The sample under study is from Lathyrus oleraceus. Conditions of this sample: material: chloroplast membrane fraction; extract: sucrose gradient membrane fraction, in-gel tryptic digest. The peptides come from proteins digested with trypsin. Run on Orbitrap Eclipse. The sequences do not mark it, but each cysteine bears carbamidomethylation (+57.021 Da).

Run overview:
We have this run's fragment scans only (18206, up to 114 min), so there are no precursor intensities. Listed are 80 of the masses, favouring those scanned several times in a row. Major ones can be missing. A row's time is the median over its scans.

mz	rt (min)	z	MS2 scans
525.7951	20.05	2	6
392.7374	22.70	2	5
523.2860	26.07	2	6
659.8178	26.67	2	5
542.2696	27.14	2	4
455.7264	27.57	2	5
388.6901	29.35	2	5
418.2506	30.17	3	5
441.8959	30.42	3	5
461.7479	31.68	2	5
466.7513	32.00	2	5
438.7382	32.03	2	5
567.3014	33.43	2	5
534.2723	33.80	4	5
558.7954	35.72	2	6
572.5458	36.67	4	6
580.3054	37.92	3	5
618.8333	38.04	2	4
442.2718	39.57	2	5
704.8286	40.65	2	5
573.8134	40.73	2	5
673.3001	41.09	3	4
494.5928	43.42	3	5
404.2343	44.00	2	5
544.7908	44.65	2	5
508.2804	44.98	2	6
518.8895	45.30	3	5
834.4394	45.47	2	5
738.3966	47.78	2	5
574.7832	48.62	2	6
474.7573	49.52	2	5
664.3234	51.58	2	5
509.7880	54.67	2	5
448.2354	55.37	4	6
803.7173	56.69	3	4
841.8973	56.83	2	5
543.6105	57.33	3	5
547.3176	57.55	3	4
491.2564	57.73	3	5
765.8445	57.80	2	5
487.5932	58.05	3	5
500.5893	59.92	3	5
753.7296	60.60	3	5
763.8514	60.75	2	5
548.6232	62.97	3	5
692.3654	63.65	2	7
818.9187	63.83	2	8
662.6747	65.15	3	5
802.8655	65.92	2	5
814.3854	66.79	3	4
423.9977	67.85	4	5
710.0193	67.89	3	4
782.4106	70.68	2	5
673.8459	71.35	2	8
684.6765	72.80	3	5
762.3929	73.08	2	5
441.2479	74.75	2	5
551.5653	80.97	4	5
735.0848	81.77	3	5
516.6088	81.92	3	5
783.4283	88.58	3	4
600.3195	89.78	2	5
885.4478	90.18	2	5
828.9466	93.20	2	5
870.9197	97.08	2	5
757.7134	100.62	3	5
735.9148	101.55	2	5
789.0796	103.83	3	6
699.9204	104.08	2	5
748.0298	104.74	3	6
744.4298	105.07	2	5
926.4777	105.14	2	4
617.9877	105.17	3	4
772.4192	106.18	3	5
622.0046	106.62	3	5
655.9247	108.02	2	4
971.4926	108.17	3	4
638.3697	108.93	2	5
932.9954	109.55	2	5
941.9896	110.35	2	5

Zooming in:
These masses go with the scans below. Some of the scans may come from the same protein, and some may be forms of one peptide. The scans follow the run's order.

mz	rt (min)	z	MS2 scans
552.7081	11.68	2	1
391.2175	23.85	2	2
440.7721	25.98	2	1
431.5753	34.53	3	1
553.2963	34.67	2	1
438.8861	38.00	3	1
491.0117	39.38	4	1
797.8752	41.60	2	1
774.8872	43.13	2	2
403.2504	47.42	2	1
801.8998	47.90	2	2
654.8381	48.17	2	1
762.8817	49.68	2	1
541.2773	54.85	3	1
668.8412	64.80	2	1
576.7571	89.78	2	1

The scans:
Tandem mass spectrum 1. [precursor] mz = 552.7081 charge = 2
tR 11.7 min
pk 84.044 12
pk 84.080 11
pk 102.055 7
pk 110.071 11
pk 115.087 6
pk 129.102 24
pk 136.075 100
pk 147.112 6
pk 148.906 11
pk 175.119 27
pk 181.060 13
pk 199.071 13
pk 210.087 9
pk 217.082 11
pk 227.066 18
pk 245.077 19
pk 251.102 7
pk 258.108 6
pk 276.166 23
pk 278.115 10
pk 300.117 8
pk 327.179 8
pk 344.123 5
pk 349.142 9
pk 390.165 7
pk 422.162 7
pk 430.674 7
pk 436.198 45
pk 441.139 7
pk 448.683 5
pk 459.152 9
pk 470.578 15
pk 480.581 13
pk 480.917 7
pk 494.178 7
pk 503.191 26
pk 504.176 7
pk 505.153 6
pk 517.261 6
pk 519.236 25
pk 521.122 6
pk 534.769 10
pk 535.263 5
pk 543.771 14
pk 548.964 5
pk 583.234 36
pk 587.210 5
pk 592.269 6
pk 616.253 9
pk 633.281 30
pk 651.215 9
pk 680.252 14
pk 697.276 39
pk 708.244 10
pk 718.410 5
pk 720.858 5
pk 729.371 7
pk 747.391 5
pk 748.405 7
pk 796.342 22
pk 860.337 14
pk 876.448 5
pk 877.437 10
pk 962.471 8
Ions assigned:
mz,ion
175.119,y1+
276.166,y2+
436.198,y3+
583.234,y4+
697.276,y5+
349.142,y5++
860.337,y6+
430.674,y6++
245.077,b2+
519.236,y4-CH4SO+
633.281,y5-CH4SO+
680.252,y5-NH3+
796.342,y6-CH4SO+
422.162,y6-NH3++
227.066,b2-H2O+
504.176,b4-H2O+
505.153,b4-NH3+
102.055,a1+
217.082,a2+
278.115,int. YN
84.044,immonium E-H2O
136.075,immonium Y
First choice: EDYNM(+15.99)CTR
Estimated probability: 99%

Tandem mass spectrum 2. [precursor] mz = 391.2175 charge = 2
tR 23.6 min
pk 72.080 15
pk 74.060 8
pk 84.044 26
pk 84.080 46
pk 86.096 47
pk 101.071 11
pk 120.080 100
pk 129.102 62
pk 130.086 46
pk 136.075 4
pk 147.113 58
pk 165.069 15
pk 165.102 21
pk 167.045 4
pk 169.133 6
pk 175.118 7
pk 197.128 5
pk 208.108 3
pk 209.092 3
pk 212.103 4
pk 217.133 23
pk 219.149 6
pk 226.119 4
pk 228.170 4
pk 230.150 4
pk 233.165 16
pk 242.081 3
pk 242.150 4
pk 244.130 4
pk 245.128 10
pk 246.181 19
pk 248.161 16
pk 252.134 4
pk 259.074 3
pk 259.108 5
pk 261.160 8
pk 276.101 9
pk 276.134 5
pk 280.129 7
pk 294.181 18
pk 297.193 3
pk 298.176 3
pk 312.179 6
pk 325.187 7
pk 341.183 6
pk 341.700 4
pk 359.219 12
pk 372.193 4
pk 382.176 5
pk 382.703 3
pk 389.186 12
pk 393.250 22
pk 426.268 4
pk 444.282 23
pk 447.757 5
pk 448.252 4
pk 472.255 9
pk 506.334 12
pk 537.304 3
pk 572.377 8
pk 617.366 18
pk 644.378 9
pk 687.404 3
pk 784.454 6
Ions assigned: no ion series assigned
First choice: no peptide assigned

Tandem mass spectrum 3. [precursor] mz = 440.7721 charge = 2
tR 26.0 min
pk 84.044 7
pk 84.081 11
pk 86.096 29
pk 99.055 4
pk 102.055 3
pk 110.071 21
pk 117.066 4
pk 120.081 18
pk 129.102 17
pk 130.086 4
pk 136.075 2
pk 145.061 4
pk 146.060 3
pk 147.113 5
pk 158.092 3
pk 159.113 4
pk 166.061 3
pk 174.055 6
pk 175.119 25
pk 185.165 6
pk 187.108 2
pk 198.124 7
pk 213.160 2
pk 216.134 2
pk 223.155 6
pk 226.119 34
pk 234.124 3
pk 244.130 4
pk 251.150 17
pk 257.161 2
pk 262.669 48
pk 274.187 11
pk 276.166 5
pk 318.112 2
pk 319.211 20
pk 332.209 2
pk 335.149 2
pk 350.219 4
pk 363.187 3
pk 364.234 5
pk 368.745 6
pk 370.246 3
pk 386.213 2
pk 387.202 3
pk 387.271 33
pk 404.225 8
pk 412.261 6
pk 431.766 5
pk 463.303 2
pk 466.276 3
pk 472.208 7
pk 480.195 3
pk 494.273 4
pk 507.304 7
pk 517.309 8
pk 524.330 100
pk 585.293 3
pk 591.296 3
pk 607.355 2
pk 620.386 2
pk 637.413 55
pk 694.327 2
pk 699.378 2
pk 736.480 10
Ions assigned:
mz,ion
175.119,y1+
274.187,y2+
387.271,y3+
524.330,y4+
262.669,y4++
637.413,y5+
319.211,y5++
736.480,y6+
368.745,y6++
412.261,y7++
145.061,b2+
244.130,b3+
494.273,b5+
607.355,b6+
158.092,y1-NH3+
257.161,y2-NH3+
370.246,y3-NH3+
507.304,y4-NH3+
620.386,y5-NH3+
226.119,b3-H2O+
117.066,a2+
216.134,a3+
466.276,a5+
431.766,prec-H2O++
159.113,int. SV-CO
185.165,int. VI-CO
187.108,int. SV
213.160,int. VI
223.155,int. IH-CO
251.150,int. IH
350.219,int. VIH
364.234,int. IHL
463.303,int. VIHL
86.096,immonium L/I
110.071,immonium H
First choice: GSVIHLVR
Estimated probability: 99%

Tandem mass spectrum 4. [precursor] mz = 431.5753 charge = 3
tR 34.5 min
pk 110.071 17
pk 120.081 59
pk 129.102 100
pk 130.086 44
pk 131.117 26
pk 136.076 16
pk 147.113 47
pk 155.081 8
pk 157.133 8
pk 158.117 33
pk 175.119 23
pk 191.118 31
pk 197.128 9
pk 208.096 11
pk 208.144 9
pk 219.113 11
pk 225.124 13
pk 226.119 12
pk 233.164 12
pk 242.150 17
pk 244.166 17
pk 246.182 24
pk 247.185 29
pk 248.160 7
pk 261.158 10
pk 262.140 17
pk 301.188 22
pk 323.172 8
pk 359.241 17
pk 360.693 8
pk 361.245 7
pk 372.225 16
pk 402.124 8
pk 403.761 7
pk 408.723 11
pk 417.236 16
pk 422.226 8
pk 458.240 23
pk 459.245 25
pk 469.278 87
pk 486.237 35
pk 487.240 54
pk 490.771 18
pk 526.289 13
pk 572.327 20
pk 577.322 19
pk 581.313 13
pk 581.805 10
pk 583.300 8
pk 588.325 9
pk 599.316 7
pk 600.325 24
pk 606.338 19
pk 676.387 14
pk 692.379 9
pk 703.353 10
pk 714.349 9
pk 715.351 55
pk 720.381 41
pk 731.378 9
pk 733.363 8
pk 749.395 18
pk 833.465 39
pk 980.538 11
Ions assigned:
mz,ion
147.113,y1+
244.166,y2+
301.188,y3+
372.225,y4+
469.278,y5+
606.338,y6+
720.381,y7+
360.693,y7++
833.465,y8+
417.236,y8++
980.538,y9+
490.771,y9++
526.289,y10++
242.150,b2+
129.102,y1-H2O+
130.086,y1-NH3+
703.353,y7-NH3+
408.723,y8-NH3++
581.805,y11-NH3++
225.124,b2-NH3+
226.119,int. PAG
323.172,int. PAGP
110.071,immonium H
120.081,immonium F
First choice: LQAFLNHPAGPK
Estimated probability: 99%

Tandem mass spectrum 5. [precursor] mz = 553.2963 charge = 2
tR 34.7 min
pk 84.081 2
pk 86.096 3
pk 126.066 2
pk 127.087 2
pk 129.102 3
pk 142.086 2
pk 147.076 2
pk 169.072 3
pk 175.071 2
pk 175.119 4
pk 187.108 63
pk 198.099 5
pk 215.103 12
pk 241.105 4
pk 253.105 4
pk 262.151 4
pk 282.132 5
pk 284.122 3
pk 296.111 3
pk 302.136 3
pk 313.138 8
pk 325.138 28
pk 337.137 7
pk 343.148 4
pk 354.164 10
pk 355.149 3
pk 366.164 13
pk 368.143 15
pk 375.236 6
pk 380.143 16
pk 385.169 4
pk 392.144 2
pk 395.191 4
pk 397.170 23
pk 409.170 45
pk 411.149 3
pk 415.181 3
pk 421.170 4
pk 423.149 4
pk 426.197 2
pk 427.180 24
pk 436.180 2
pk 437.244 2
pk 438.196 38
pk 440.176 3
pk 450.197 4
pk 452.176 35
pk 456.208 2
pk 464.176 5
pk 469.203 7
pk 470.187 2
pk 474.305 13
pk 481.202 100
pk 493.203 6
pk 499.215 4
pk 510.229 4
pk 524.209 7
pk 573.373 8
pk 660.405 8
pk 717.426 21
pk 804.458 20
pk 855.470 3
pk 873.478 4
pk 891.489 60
Ions assigned:
mz,ion
175.119,y1+
262.151,y2+
375.236,y3+
474.305,y4+
573.373,y5+
660.405,y6+
717.426,y7+
804.458,y8+
891.489,y9+
215.103,b2+
302.136,b3+
873.478,y9-H2O+
437.244,y9-H2O++
284.122,b3-H2O+
187.108,a2+
86.096,immonium L/I
First choice: DVSSGSVVISR
Estimated probability: 99%

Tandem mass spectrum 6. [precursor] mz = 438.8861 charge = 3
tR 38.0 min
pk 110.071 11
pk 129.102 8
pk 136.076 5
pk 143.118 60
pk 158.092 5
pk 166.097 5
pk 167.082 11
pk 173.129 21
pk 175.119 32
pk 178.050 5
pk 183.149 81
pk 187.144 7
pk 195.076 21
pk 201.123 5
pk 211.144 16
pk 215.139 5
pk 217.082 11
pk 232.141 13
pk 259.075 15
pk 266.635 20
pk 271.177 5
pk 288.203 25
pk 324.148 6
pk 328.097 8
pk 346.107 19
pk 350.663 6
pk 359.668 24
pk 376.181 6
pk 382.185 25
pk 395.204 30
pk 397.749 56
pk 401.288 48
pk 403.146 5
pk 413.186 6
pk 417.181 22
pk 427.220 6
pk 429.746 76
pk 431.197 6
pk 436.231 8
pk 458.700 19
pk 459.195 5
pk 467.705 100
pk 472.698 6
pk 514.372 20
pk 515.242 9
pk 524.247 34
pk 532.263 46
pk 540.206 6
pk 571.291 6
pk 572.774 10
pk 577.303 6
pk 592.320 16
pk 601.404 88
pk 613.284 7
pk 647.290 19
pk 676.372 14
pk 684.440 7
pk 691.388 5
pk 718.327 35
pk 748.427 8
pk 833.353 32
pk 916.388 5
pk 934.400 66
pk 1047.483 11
Ions assigned:
mz,ion
175.119,y1+
232.141,y2+
395.204,y3+
532.263,y4+
266.635,y4++
647.290,y5+
324.148,y5++
718.327,y6+
359.668,y6++
833.353,y7+
417.181,y7++
934.400,y8+
467.705,y8++
1047.483,y9+
524.247,y9++
572.774,y10++
382.185,y10+++
158.092,y1-NH3+
515.242,y4-NH3+
350.663,y6-H2O++
916.388,y8-H2O+
458.700,y8-H2O++
459.195,y8-NH3++
143.118,a2+
183.149,int. IP-CO
187.144,int. IT-CO
211.144,int. IP
215.139,int. IT
217.082,int. TD
403.146,int. TDAD
427.220,int. PITD
613.284,int. PITDAD
110.071,immonium H
136.076,immonium Y
First choice: GIPITDADHYGR
Estimated probability: 99%

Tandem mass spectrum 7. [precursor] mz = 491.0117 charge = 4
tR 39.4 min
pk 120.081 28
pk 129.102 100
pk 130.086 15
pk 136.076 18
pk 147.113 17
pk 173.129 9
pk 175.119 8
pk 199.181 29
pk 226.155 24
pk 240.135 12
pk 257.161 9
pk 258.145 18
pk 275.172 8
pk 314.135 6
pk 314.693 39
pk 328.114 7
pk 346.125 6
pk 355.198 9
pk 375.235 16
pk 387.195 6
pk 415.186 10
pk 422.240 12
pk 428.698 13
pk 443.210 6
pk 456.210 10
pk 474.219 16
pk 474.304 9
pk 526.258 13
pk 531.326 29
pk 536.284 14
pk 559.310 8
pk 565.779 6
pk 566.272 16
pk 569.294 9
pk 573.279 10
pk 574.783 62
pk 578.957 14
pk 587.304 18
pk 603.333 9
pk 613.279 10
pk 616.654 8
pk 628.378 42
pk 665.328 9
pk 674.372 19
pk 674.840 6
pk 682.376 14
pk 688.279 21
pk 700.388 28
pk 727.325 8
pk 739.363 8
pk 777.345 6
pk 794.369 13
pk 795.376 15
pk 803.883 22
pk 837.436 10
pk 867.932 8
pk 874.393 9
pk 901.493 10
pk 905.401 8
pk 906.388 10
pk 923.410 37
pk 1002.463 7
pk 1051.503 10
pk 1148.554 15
Ions assigned:
mz,ion
147.113,y1+
275.172,y2+
422.240,y3+
536.284,y4+
665.328,y5+
794.369,y6+
923.410,y7+
1051.503,y8+
526.258,y8++
1148.554,y9+
574.783,y9++
674.840,y11++
739.363,y12++
803.883,y13++
867.932,y14++
578.957,y14+++
616.654,y15+++
700.388,b6+
129.102,y1-H2O+
130.086,y1-NH3+
257.161,y2-H2O+
258.145,y2-NH3+
777.345,y6-NH3+
905.401,y7-H2O+
906.388,y7-NH3+
565.779,y9-H2O++
566.272,y9-NH3++
795.376,y13-NH3++
682.376,b6-H2O+
199.181,a2+
226.155,int. PK
328.114,int. EES-H2O
346.125,int. EES
355.198,int. PKE
474.219,int. KEES
727.325,int. PKEEEN
120.081,immonium F
First choice: LIKEESLPKEEENFQK
Estimated probability: 99%

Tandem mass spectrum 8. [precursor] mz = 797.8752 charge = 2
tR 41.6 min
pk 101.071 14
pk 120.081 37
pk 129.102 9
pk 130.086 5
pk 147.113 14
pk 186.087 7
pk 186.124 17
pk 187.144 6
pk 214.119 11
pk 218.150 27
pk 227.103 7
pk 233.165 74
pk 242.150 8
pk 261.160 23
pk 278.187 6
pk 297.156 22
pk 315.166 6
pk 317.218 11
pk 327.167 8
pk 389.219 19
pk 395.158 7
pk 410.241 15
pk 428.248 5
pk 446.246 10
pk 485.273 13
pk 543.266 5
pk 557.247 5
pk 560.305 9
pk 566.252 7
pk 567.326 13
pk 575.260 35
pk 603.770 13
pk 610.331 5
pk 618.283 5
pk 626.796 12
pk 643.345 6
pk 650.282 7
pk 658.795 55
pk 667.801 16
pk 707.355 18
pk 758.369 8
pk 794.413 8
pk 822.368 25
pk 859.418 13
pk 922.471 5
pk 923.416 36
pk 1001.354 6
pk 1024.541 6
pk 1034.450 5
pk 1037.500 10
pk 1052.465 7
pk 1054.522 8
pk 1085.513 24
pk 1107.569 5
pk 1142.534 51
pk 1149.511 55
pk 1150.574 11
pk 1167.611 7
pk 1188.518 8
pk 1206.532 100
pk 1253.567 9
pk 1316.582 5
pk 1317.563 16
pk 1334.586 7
Ions assigned:
mz,ion
147.113,y1+
218.150,y2+
317.218,y3+
560.305,y5+
822.368,y7+
923.416,y8+
1052.465,y9+
1149.511,y10+
575.260,y10++
1206.532,y11+
603.770,y11++
1334.586,y12+
667.801,y12++
261.160,b2+
389.219,b3+
129.102,y1-H2O+
130.086,y1-NH3+
428.248,y4-H2O+
643.345,y6-CH4SO+
758.369,y7-CH4SO+
859.418,y8-CH4SO+
1034.450,y9-H2O+
1085.513,y10-CH4SO+
566.252,y10-H2O++
1142.534,y11-CH4SO+
1188.518,y11-H2O+
1316.582,y12-H2O+
1317.563,y12-NH3+
658.795,y12-H2O++
233.165,a2+
186.087,int. QG
227.103,int. PE
242.150,int. LQ
101.071,immonium Q
120.081,immonium F
First choice: FLQGPETDM(+15.99)NEVAK
Estimated probability: 99%

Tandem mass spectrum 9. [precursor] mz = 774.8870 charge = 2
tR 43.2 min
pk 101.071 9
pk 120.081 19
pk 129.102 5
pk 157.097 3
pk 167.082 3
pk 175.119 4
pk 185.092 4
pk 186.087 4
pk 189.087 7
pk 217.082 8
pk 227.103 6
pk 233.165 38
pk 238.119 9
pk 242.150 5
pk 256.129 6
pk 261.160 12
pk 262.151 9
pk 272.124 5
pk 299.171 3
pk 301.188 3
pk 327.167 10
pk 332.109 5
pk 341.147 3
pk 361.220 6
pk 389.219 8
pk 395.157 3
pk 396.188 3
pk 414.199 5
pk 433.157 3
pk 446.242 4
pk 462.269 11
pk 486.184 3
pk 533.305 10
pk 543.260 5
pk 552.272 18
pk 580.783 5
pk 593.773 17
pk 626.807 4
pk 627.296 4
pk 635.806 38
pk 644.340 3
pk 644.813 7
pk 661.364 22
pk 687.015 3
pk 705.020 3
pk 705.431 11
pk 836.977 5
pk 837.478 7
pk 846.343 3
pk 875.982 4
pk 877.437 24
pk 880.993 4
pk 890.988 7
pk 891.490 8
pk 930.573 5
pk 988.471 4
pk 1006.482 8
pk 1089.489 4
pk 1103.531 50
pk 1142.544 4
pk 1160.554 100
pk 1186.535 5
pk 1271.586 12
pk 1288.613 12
Ions assigned:
mz,ion
175.119,y1+
262.151,y2+
361.220,y3+
462.269,y4+
533.305,y5+
661.364,y6+
877.437,y8+
1006.482,y9+
1103.531,y10+
552.272,y10++
1160.554,y11+
580.783,y11++
1288.613,y12+
644.813,y12++
261.160,b2+
389.219,b3+
446.242,b4+
644.340,y6-NH3+
988.471,y9-H2O+
543.260,y10-H2O++
1142.544,y11-H2O+
1271.586,y12-NH3+
635.806,y12-H2O++
233.165,a2+
186.087,int. QG
189.087,int. TD-CO
217.082,int. TD
227.103,int. PE
242.150,int. LQ
299.171,int. LQG
101.071,immonium Q
120.081,immonium F
First choice: FLQGPETDQATVSR
Estimated probability: 99%

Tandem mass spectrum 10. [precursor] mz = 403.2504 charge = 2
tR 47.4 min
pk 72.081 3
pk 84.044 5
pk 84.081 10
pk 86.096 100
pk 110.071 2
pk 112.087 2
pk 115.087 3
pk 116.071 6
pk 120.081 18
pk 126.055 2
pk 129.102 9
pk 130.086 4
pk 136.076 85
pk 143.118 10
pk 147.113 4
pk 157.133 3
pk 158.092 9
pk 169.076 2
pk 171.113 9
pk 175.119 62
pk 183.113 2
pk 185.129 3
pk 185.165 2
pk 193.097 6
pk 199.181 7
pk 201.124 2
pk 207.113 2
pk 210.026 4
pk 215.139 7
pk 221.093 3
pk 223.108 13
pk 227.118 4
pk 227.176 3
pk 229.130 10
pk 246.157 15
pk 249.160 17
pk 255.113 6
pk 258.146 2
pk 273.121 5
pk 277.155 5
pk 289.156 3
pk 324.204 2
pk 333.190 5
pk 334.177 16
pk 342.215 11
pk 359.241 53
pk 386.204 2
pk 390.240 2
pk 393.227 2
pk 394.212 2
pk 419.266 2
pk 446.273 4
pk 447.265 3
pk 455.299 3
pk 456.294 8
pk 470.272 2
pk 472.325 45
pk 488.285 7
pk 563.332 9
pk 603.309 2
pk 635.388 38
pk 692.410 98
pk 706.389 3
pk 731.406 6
Ions assigned:
mz,ion
175.119,y1+
246.157,y2+
359.241,y3+
472.325,y4+
635.388,y5+
692.410,y6+
171.113,b2+
334.177,b3+
447.265,b4+
158.092,y1-NH3+
229.130,y2-NH3+
342.215,y3-NH3+
455.299,y4-NH3+
143.118,a2+
419.266,a4+
157.133,int. LA-CO
185.129,int. LA
193.097,int. GY-CO
199.181,int. IL-CO
221.093,int. GY
227.176,int. IL
249.160,int. YI-CO
277.155,int. YI
390.240,int. YIL
86.096,immonium L/I
112.087,immonium R-NH3
136.076,immonium Y
First choice: LGYILAR
Estimated probability: 99%

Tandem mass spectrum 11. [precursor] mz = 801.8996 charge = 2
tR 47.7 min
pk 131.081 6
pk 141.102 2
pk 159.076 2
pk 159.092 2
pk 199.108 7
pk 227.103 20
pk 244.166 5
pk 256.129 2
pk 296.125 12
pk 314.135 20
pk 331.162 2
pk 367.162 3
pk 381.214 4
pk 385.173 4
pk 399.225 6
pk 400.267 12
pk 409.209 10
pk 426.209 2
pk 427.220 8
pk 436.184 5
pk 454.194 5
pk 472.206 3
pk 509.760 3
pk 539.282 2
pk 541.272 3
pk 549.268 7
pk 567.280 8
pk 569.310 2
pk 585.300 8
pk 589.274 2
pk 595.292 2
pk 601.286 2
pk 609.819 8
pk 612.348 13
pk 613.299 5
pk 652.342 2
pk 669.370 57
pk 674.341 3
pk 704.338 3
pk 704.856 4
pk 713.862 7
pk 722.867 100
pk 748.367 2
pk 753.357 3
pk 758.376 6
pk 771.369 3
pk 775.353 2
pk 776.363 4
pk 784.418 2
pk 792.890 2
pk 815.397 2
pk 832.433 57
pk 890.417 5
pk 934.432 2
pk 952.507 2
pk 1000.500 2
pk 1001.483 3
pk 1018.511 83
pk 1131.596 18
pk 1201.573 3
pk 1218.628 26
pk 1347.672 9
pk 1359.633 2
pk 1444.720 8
Ions assigned:
mz,ion
244.166,y2+
400.267,y3+
612.348,y5+
669.370,y6+
832.433,y7+
1018.511,y8+
509.760,y8++
1131.596,y9+
1218.628,y10+
609.819,y10++
1347.672,y11+
674.341,y11++
1444.720,y12+
722.867,y12++
159.076,b2+
256.129,b3+
385.173,b4+
472.206,b5+
771.369,b7+
934.432,b8+
1359.633,b12+
652.342,y6-NH3+
1000.500,y8-H2O+
1001.483,y8-NH3+
713.862,y12-H2O++
367.162,b4-H2O+
454.194,b5-H2O+
567.280,b6-H2O+
753.357,b7-H2O+
131.081,a2+
792.890,prec-H2O++
199.108,int. PE-CO
227.103,int. PE
296.125,int. PES-H2O
314.135,int. PES
426.209,int. GPDR
427.220,int. PESI
613.299,int. PESIW
776.363,int. PESIWY
159.092,immonium W
First choice: SAPESIWYGPDRPK
Estimated probability: 99%

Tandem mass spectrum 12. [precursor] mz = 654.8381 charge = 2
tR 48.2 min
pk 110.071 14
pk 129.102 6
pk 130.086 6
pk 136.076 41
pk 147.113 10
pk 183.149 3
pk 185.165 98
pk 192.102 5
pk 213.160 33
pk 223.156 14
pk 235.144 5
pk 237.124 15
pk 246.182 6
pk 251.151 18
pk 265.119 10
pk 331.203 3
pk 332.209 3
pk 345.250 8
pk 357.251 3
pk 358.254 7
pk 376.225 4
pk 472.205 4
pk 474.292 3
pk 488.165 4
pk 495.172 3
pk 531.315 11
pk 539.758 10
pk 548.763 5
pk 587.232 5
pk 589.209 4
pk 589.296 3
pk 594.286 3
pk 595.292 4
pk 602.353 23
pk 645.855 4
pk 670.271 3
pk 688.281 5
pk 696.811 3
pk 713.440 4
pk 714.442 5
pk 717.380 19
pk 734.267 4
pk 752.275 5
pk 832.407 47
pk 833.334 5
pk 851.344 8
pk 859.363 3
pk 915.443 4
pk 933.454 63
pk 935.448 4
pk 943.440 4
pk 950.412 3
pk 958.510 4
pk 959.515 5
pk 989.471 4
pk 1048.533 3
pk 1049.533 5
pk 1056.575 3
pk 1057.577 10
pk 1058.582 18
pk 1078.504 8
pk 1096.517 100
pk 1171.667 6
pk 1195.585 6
Ions assigned: no ion series assigned
First choice: none found

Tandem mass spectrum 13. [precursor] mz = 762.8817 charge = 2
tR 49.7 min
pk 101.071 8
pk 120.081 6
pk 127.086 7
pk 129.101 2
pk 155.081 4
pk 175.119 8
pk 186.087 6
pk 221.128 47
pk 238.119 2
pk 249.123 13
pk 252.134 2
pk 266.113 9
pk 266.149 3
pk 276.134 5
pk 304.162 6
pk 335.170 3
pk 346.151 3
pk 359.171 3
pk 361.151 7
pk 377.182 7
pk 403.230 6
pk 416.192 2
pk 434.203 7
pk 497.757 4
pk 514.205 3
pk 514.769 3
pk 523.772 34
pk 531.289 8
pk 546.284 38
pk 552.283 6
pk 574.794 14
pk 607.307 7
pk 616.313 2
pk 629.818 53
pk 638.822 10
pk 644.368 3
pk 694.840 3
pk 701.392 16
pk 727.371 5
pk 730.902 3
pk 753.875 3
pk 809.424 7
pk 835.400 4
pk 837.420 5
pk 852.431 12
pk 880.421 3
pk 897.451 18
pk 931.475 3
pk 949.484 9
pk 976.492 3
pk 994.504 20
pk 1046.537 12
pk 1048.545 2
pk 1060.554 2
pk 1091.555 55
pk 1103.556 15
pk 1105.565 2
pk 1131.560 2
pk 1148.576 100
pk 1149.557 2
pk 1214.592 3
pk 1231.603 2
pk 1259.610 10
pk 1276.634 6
Ions assigned: no ion series assigned
First choice: unassigned

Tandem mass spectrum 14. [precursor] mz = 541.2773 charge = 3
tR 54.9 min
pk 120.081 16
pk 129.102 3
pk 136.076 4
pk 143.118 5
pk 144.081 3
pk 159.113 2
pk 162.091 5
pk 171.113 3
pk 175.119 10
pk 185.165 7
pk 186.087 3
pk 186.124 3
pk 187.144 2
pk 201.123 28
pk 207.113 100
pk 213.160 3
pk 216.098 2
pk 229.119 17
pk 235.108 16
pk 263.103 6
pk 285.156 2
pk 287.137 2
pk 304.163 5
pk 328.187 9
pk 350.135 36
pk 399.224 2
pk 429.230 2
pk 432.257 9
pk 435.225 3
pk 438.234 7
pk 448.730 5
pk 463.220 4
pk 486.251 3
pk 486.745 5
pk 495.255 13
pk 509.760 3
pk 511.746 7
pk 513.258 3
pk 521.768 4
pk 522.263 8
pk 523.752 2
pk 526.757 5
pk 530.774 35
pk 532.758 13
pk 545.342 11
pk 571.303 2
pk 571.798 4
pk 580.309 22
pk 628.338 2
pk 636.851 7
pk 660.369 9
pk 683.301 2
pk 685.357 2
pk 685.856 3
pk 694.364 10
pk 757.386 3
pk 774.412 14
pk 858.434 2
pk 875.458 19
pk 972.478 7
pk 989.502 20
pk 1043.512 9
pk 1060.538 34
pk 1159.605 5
Ions assigned:
mz,ion
175.119,y1+
304.163,y2+
432.257,y3+
545.342,y4+
660.369,y5+
774.412,y6+
875.458,y7+
438.234,y7++
989.502,y8+
495.255,y8++
1060.538,y9+
530.774,y9++
1159.605,y10+
580.309,y10++
636.851,y11++
694.364,y12++
235.108,b2+
350.135,b3+
463.220,b4+
287.137,y2-NH3+
757.386,y6-NH3+
858.434,y7-NH3+
429.230,y7-H2O++
972.478,y8-NH3+
486.251,y8-H2O++
486.745,y8-NH3++
1043.512,y9-NH3+
521.768,y9-H2O++
522.263,y9-NH3++
571.303,y10-H2O++
571.798,y10-NH3++
628.338,y11-NH3++
685.357,y12-H2O++
685.856,y12-NH3++
207.113,a2+
435.225,a4+
143.118,int. VA-CO
171.113,int. VA
185.165,int. LV-CO
186.087,int. AN
201.123,int. DL-CO
213.160,int. LV
216.098,int. NT
229.119,int. DL
263.103,int. FD
285.156,int. VAN
328.187,int. DLV
399.224,int. DLVA
120.081,immonium F
First choice: SFDLVANTNDIKER
Estimated probability: 99%

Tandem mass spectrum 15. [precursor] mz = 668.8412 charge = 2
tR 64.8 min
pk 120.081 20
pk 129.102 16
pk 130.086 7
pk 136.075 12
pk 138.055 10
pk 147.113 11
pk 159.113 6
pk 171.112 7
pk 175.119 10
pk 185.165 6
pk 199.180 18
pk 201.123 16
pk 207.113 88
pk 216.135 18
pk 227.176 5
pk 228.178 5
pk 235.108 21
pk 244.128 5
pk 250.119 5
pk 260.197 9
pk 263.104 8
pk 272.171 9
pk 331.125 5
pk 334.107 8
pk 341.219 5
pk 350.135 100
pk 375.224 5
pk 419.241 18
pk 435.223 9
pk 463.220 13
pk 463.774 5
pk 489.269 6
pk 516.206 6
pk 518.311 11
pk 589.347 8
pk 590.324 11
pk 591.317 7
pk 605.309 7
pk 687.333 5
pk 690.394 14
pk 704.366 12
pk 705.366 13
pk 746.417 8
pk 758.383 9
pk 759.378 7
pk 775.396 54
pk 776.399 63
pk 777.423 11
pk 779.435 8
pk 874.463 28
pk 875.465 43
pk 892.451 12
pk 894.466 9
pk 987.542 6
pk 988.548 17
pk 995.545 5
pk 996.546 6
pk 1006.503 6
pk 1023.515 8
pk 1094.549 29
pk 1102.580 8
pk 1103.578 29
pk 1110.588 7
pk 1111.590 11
Relative to scan 14, the neutral mass is about 285.14 Da lighter. Shared peaks include scan 14's b2+, b3+ and b4+. Shifted by that mass: scan 14's y3+ to 147.113 (y1+ here), y4+ to 260.197 (y2+ here), y5+ to 375.224 (y3+ here), y6+ to 489.269 (y4+ here), y7+ to 590.324 (y5+ here).
Ions assigned:
mz,ion
147.113,y1+
260.197,y2+
375.224,y3+
489.269,y4+
590.324,y5+
704.366,y6+
775.396,y7+
874.463,y8+
987.542,y9+
1102.580,y10+
235.108,b2+
350.135,b3+
463.220,b4+
129.102,y1-H2O+
130.086,y1-NH3+
687.333,y6-NH3+
207.113,a2+
435.223,a4+
171.112,int. VA
263.104,int. FD
331.125,int. TND
120.081,immonium F
First choice: SFDLVANTNDIK
Estimated probability: 99%

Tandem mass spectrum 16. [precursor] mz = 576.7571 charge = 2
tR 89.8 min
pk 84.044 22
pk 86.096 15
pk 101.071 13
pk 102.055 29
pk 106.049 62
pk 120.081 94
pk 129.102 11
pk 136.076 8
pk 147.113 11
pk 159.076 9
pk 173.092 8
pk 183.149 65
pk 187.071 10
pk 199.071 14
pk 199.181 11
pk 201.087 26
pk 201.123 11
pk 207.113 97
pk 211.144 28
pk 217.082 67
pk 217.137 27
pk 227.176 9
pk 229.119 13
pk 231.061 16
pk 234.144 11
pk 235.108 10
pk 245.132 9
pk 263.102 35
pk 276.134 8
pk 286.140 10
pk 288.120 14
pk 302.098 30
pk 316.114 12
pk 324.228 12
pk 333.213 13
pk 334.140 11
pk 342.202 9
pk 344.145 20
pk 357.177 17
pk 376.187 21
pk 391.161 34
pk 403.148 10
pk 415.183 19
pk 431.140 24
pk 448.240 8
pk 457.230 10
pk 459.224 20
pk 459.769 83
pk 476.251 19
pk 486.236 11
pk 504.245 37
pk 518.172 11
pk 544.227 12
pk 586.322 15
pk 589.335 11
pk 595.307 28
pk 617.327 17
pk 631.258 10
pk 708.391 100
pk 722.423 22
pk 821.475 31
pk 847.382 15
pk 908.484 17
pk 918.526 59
Ions assigned:
mz,ion
106.049,y1+
276.134,b3+
391.161,b4+
504.245,b5+
617.327,b6+
847.382,b8+
217.082,y2-H2O+
288.120,y3-H2O+
403.148,y4-H2O+
518.172,y5-H2O+
631.258,y6-H2O+
486.236,b5-H2O+
101.071,a2+
476.251,a5+
589.335,a6+
302.098,int. DDA
316.114,int. DAE
334.140,int. AFD
342.202,int. DLL
344.145,int. LDD
376.187,int. FDL
415.183,int. LDDA
431.140,int. DDAE
457.230,int. DLLD
84.044,immonium E-H2O
86.096,immonium L/I
102.055,immonium E
120.081,immonium F
First choice: GAFDLLDDAES
Estimated probability: 99%

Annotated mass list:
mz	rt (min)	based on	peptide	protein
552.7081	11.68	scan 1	EDYNM(+15.99)CTR	DUF220 domain-containing protein (A0A9D4XIY8)
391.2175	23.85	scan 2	unknown	-
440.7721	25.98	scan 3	GSVIHLVR	Chalcone isomerase domain-containing protein (A0A9D4XV48)
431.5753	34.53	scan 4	LQAFLNHPAGPK	Mitochondrial pyruvate carrier (A0A9D5BP28)
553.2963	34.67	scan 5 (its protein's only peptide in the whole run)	DVSSGSVVISR	proline--tRNA ligase (A0A9D4WMC7) (rests on one peptide)
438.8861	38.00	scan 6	GIPITDADHYGR	NAD(P)H-quinone oxidoreductase subunit U, chloroplastic (A0A9D4WP75)
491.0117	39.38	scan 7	LIKEESLPKEEENFQK	prolycopene isomerase (A0A9D4W8L5)
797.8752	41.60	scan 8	FLQGPETDM(+15.99)NEVAK	non-specific serine/threonine protein kinase (A0A9D4XEW3)
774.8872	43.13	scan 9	FLQGPETDQATVSR	non-specific serine/threonine protein kinase (A0A9D4XEW3)
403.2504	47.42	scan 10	LGYILAR	Canalicular multispecific organic anion transporter 1 (A0A9D5GY39)
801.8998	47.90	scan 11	SAPESIWYGPDRPK	CAB215
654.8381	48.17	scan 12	unknown	-
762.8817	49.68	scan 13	unknown	-
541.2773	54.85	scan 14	SFDLVANTNDIKER	DUF220 domain-containing protein (A0A9D4XIY8)
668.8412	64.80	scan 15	SFDLVANTNDIK	DUF220 domain-containing protein (A0A9D4XIY8)
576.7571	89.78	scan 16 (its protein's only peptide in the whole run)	GAFDLLDDAES	Protein Iojap, chloroplastic (A0A9D4YJ62) (rests on one peptide)

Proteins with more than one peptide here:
- Scans 1, 14 and 15: 3 peptides of DUF220 domain-containing protein (KIW84_043673, A0A9D4XIY8). These scans cover residues 228-235 and 306-319 of its 337 residues.
- Scans 8 and 9: 2 peptides of non-specific serine/threonine protein kinase (KIW84_043319, A0A9D4XEW3). These scans cover residues 160-173 and 442-455 of its 929 residues.